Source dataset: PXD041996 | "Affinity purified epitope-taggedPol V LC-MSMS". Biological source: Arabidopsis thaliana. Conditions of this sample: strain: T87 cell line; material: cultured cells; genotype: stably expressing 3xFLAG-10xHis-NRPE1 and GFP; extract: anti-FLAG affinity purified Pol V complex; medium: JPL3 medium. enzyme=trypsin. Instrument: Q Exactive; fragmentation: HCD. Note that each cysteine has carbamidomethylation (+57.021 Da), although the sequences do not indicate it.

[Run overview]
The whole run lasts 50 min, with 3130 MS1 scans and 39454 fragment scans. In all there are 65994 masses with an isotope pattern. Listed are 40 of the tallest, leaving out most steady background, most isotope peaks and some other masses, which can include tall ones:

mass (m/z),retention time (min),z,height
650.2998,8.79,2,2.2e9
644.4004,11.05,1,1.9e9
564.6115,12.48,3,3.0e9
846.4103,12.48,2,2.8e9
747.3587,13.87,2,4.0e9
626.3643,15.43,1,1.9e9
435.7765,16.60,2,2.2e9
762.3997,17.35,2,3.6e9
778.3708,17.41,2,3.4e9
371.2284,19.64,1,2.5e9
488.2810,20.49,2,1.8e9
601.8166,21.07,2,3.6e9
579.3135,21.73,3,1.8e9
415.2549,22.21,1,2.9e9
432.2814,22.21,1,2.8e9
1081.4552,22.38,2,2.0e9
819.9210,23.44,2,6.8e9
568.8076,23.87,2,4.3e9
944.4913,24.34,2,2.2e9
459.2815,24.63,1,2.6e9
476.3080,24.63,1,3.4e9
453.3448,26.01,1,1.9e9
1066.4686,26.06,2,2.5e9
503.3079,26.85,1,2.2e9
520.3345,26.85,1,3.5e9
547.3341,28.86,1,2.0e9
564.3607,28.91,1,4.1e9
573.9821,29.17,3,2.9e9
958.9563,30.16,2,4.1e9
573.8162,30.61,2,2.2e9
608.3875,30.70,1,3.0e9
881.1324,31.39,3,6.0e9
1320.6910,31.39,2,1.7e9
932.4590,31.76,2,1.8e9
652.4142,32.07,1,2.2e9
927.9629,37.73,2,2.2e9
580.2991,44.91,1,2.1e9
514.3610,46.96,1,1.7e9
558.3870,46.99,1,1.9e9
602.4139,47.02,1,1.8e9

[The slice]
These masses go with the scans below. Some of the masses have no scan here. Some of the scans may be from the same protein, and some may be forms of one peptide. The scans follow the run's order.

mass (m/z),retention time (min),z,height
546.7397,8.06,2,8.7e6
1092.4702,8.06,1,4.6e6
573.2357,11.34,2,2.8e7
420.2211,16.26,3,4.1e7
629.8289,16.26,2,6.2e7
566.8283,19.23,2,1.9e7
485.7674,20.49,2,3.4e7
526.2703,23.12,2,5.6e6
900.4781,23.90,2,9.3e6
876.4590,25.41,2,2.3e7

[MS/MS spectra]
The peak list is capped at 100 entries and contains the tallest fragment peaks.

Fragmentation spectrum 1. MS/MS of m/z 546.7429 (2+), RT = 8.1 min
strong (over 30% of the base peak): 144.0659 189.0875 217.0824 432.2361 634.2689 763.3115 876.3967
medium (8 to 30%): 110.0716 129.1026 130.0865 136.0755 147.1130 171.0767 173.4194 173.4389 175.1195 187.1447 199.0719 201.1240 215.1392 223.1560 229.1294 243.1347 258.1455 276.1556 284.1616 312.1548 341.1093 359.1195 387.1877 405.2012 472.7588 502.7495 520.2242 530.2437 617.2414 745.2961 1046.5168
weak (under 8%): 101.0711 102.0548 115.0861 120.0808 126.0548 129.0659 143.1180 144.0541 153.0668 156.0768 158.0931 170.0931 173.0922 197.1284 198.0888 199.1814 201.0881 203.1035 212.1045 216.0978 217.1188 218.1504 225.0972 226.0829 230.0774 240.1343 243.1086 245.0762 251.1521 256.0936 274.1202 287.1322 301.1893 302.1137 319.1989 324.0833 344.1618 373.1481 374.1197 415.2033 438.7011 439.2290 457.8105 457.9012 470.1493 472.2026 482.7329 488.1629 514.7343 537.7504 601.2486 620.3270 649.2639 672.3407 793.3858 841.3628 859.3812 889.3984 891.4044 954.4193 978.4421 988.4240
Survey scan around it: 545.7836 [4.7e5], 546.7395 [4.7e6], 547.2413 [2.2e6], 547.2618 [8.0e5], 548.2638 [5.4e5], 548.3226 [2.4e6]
What it could be:
* DTLENDEEK [good, 90%]
Identified fragments:
immonium E	102.0548
y1-H2O	129.1026
y1-NH3	130.0865
y1	147.1130
internal TL-CO	187.1447
a2	189.0875
internal TL-H2O	197.1284
b2-H2O	199.0719
internal TL	215.1392
b2	217.0824
internal ND	230.0774
internal LE	243.1347
internal DE	245.0762
y2-H2O	258.1455
y2	276.1556
b3-H2O	312.1548
internal END-H2O	341.1093
internal END	359.1195
internal DEE	374.1197
y3-H2O	387.1877
y3	405.2012
y7++	438.7011
internal LEND	472.2026
internal ENDE	488.1629
y4	520.2242
y5-NH3	617.2414
y5	634.2689
y6-H2O	745.2961
y6	763.3115
y7	876.3967

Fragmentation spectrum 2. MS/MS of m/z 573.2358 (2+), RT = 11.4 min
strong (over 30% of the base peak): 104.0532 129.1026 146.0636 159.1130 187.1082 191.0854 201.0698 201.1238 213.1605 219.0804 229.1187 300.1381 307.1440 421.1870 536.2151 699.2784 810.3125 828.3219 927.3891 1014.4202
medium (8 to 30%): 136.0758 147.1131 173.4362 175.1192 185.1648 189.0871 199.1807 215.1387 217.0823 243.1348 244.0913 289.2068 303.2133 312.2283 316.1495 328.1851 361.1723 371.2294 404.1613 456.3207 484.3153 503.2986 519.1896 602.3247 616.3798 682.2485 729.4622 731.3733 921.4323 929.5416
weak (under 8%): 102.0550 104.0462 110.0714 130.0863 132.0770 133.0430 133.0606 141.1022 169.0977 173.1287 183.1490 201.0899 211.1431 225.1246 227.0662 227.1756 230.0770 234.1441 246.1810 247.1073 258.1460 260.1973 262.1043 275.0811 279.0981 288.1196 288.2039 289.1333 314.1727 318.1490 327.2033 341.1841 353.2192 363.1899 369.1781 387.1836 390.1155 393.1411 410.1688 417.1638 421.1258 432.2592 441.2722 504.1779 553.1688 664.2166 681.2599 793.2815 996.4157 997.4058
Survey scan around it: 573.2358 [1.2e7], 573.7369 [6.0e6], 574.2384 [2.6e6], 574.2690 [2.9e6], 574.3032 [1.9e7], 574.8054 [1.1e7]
What it could be:
* MSVEYDNCK [firm, 99%]
Identified fragments:
immonium E	102.0550
immonium M	104.0532
y1-H2O	129.1026
y1-NH3	130.0863
immonium C(cam)	133.0430
immonium Y	136.0758
y1	147.1131
internal SV-CO	159.1130
internal SV-H2O	169.0977
internal SV	187.1082
a2	191.0854
b2-H2O	201.0698
internal VE-CO	201.1238
b2	219.0804
internal VE	229.1187
internal DN	230.0770
internal NC	275.0811
internal YD	279.0981
y2-H2O	289.1333
b3-H2O	300.1381
y2	307.1440
internal SVE	316.1495
b3	318.1490
internal YDN	393.1411
y3-NH3	404.1613
y3	421.1870
y4-NH3	519.1896
y4	536.2151
internal YDNC	553.1688
y5-NH3	682.2485
y5	699.2784
y6-H2O	810.3125
y6	828.3219
y7	927.3891
y8-H2O	996.4157
y8	1014.4202

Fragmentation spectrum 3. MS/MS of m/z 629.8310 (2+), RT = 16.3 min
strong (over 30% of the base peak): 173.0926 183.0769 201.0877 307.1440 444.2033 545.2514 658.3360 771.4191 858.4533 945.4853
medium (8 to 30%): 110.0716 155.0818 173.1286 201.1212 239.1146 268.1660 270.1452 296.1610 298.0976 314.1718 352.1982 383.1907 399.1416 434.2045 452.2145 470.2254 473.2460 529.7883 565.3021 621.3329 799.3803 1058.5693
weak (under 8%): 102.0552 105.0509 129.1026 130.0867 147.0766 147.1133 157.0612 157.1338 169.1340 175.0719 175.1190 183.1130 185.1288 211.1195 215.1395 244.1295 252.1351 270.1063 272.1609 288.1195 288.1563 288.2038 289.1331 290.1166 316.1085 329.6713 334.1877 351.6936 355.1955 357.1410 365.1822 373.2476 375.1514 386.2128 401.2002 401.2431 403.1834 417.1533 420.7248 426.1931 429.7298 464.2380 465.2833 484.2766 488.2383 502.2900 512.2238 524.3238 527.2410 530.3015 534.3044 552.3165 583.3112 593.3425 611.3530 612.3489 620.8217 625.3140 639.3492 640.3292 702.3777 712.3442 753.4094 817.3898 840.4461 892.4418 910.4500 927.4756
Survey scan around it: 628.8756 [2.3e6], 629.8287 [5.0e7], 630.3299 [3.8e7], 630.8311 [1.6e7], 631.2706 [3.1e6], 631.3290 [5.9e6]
What it could be:
* EAISSIITHCK [firm, 99%]
Identified fragments:
a1	102.0552
immonium H	110.0716
y1-H2O	129.1026
y1-NH3	130.0867
internal SS-CO	147.0766
y1	147.1133
internal SS-H2O	157.0612
internal AI-CO	157.1338
a2	173.0926
internal SS	175.0719
b2-H2O	183.0769
internal AI	185.1288
b2	201.0877
internal TH-CO	211.1195
internal IT	215.1395
internal TH	239.1146
internal ISS-H2O	270.1452
internal AIS	272.1609
internal ISS	288.1563
y2-H2O	289.1331
y2-NH3	290.1166
b3-H2O	296.1610
internal HC	298.0976
y2	307.1440
b3	314.1718
y5++	329.6713
internal ITH-H2O	334.1877
internal ITH	352.1982
b4-H2O	383.1907
y6++	386.2128
b4	401.2002
internal ISSI	401.2431
y7-H2O++	420.7248
y3-H2O	426.1931
y7++	429.7298
y3	444.2033
y8-H2O++	464.2380
internal IITH	465.2833
b5-H2O	470.2254
y8++	473.2460
b5	488.2383
y4-H2O	527.2410
y9++	529.7883
y4	545.2514
y10++	565.3021
b6-H2O	583.3112
prec-H2O++	620.8217
y5-H2O	640.3292
y5	658.3360
y6-H2O	753.4094
y6	771.4191
y7-H2O	840.4461
y7	858.4533
y8-H2O	927.4756
y8	945.4853
y9	1058.5693

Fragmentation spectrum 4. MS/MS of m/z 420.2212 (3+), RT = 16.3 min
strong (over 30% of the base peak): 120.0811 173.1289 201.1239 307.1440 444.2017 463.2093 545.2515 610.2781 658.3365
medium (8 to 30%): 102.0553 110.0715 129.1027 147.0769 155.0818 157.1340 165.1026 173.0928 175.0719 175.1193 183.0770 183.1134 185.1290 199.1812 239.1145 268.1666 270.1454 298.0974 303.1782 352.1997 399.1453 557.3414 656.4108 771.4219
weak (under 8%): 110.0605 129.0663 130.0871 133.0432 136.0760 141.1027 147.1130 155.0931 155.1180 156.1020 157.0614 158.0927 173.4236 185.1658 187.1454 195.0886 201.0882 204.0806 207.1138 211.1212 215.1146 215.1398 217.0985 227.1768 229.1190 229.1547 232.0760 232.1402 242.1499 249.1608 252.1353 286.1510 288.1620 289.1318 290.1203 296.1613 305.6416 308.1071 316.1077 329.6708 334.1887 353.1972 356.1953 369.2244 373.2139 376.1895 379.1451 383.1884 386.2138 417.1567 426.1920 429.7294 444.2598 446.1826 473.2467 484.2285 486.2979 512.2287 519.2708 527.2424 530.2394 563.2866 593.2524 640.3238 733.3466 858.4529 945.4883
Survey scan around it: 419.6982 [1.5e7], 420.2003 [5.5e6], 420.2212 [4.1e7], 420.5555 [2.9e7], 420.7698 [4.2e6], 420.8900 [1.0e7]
Same neutral mass as scan 3, at another charge and at about the same time. Recurring here: that scan's y5, y5++, y6, y6++, y7, y7++, y8 and y8++.
What it could be:
* EAISSIITHCK [firm, 99%]
Identified fragments:
a1	102.0553
immonium H	110.0715
y1-H2O	129.1027
y1-NH3	130.0871
immonium C(cam)	133.0432
y1	147.1130
a2	173.0928
b2-H2O	183.0770
b2	201.0882
y2-H2O	289.1318
y2-NH3	290.1203
b3-H2O	296.1613
y2	307.1440
y5++	329.6708
internal ITH-H2O	334.1887
internal ITH	352.1997
y6++	386.2138
internal THC	399.1453
y3-H2O	426.1920
y7++	429.7294
y3	444.2017
y8++	473.2467
internal ITHC	512.2287
y4-H2O	527.2424
y4	545.2515
y5-H2O	640.3238
y5	658.3365
y6	771.4219
y7	858.4529
y8	945.4883

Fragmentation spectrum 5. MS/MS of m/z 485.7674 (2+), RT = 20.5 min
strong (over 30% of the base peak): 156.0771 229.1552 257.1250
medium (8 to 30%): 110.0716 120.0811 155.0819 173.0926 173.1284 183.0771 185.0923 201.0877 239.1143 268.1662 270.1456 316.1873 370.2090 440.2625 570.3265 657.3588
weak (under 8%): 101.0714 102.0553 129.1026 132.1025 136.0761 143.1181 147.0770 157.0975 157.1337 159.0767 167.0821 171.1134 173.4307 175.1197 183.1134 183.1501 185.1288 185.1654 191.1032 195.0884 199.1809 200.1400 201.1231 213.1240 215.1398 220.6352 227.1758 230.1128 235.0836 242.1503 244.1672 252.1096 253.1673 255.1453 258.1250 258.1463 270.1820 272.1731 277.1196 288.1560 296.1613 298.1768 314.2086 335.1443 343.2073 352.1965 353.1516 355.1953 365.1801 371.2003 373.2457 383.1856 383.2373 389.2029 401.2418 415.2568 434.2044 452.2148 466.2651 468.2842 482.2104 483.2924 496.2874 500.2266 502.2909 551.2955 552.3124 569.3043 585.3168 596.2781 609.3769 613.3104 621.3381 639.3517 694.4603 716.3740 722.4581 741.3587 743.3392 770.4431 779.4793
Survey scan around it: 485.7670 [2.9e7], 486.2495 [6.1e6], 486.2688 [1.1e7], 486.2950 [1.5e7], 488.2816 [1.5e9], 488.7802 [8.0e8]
Relative to scan 4, the neutral mass is about 288.12 Da lighter. Recurring here: that scan's b2. Shifted by that mass, divided by the ion's charge: scan 4's y3 to 156.0771 (y1 here), y4 to 257.1250 (y2 here), y5 to 370.2090 (y3 here), y6 to 483.2924 (y4 here), y6++ to 242.1503 (y4++ here).
What it could be:
* EAISSIITH [firm, 99%]
Identified fragments:
a1	102.0553
immonium H	110.0716
y1	156.0771
a2	173.0926
b2-H2O	183.0771
b2	201.0877
y2-H2O	239.1143
y4++	242.1503
y2	257.1250
internal ISS-H2O	270.1456
internal ISS	288.1560
b3-H2O	296.1613
internal SII	314.2086
y3-H2O	352.1965
y3	370.2090
internal ISSI	401.2418
internal SIIT	415.2568
y4	483.2924
y5-H2O	552.3124
y5	570.3265
y6-H2O	639.3517
y6	657.3588
y7	770.4431

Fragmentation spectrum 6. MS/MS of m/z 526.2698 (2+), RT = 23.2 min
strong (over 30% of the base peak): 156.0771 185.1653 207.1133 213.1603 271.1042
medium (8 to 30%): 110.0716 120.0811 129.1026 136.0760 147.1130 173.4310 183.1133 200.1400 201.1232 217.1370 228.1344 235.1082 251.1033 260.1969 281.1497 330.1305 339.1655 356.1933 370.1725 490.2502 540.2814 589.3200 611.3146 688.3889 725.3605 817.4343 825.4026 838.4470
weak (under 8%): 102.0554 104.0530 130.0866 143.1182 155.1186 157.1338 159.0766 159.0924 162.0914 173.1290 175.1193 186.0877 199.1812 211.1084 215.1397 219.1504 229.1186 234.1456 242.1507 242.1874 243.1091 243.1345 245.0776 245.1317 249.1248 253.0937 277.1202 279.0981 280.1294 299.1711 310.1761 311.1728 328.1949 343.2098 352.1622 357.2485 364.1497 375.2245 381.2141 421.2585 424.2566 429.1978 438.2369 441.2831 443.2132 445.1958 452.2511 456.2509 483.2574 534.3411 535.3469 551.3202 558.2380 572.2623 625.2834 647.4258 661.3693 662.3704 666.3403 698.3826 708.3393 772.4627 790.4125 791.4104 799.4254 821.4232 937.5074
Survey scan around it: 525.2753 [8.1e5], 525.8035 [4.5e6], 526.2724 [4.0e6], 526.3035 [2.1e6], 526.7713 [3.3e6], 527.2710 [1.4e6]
What it could be:
* SFEVVDDIK [firm, 99%]
Identified fragments:
immonium E	102.0554
immonium F	120.0811
y1-H2O	129.1026
y1-NH3	130.0866
y1	147.1130
a2	207.1133
b2	235.1082
y2-H2O	242.1874
y2	260.1969
internal VDD	330.1305
b3	364.1497
y3	375.2245
internal VVDD	429.1978
internal EVVD	443.2132
y4	490.2502
y5	589.3200
y6	688.3889
y7-H2O	799.4254
y7	817.4343

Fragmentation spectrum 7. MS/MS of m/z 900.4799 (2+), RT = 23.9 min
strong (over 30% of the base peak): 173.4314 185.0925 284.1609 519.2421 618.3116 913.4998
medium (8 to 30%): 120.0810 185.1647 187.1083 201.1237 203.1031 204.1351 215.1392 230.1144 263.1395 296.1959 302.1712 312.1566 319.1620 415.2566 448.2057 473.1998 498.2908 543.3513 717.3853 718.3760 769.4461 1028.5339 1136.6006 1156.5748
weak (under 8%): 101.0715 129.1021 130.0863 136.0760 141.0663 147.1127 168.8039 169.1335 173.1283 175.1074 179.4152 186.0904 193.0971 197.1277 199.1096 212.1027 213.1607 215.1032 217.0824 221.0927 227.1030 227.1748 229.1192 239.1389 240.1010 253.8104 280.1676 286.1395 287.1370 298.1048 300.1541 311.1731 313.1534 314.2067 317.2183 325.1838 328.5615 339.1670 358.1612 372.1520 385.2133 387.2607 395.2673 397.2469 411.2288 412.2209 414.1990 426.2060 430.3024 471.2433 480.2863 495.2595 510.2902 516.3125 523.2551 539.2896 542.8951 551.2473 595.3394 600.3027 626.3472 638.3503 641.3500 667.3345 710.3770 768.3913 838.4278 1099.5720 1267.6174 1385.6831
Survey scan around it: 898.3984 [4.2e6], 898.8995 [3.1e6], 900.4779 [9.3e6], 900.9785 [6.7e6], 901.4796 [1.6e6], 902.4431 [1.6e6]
What it could be:
* TTVITQGADPVVVAEDGK [firm, 99%]
Identified fragments:
immonium Q	101.0715
y1-H2O	129.1021
y1-NH3	130.0863
y1	147.1127
internal PV-CO	169.1335
internal TV-CO	173.1283
a2	175.1074
b2-H2O	185.0925
internal VI-CO	185.1647
y2-NH3	187.1083
internal PV	197.1277
internal TV	201.1237
b2	203.1031
y2	204.1351
internal TQ-H2O	212.1027
internal VI	213.1607
internal IT	215.1392
internal TQ	230.1144
b3-H2O	284.1609
internal TQG	287.1370
internal PVV	296.1959
internal VAE	300.1541
b3	302.1712
internal DPV	312.1566
internal TVI	314.2067
y3	319.1620
internal QGAD	372.1520
a4	387.2607
internal PVVV	395.2673
b4-H2O	397.2469
b4	415.2566
y4	448.2057
b5-H2O	498.2908
b5	516.3125
y5	519.2421
y6-H2O	600.3027
y6	618.3116
b6-H2O	626.3472
y7	717.3853
y9	913.4998
y10	1028.5339
y11	1099.5720
y12	1156.5748
y13-NH3	1267.6174
y14	1385.6831

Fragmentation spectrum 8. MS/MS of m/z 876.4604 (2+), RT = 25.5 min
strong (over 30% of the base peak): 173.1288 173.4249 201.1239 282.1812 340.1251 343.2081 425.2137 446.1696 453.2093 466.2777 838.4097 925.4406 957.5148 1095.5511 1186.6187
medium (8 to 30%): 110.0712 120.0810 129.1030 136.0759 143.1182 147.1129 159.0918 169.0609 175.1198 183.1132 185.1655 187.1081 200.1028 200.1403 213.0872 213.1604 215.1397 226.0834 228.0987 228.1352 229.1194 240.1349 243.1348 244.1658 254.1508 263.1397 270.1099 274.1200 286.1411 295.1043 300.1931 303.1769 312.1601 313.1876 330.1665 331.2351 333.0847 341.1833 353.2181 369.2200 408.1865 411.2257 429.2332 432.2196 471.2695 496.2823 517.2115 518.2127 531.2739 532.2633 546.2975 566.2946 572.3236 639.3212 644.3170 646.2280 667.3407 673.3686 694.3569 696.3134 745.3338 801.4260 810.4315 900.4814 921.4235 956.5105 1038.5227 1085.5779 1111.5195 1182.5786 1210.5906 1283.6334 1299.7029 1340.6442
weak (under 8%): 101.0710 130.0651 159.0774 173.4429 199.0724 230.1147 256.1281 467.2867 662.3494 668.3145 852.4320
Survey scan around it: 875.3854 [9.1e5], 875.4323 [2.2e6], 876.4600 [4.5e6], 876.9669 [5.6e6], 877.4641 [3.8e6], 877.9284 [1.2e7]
What it could be:
* VETVIVGEDCALPPPR [firm, 99%]
Identified fragments:
y1	175.1198
a2	201.1239
b2	229.1194
b3-H2O	312.1601
b3	330.1665
y3	369.2200
b4-H2O	411.2257
b4	429.2332
y4	466.2777
y12++	662.3494
y7	810.4315
y8	925.4406
y10	1111.5195
y11	1210.5906

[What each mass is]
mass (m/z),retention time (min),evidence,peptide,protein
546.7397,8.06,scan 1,DTLENDEEK,CPN60B2
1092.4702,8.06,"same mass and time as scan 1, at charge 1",DTLENDEEK,CPN60B2
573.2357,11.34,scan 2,MSVEYDNCK,CPN60B2
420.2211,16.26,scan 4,EAISSIITHCK,RPL10AC
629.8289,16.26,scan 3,EAISSIITHCK,RPL10AC
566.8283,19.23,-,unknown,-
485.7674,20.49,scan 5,EAISSIITH,RPL10AC
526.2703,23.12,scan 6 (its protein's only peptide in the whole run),SFEVVDDIK,PER17 (rests on one peptide)
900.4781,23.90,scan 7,TTVITQGADPVVVAEDGK,adenosine kinase (A0A7G2F5E9) (or a close relative)
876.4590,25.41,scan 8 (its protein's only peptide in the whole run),VETVIVGEDCALPPPR,Glutamate decarboxylase (A0A7G2ER20) (rests on one peptide)

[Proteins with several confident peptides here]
- Scans 1 and 2: 2 peptides of Chaperonin 60 subunit beta 2, chloroplastic (CPN60B2, Q9LJE4). These scans cover residues 261-269 and 481-489 of its 596 residues.
- Scans 3, 4 and 5: 2 peptides of Large ribosomal subunit protein uL1x (RPL10AC, P59231). These scans cover residues 11-21 of its 217 residues.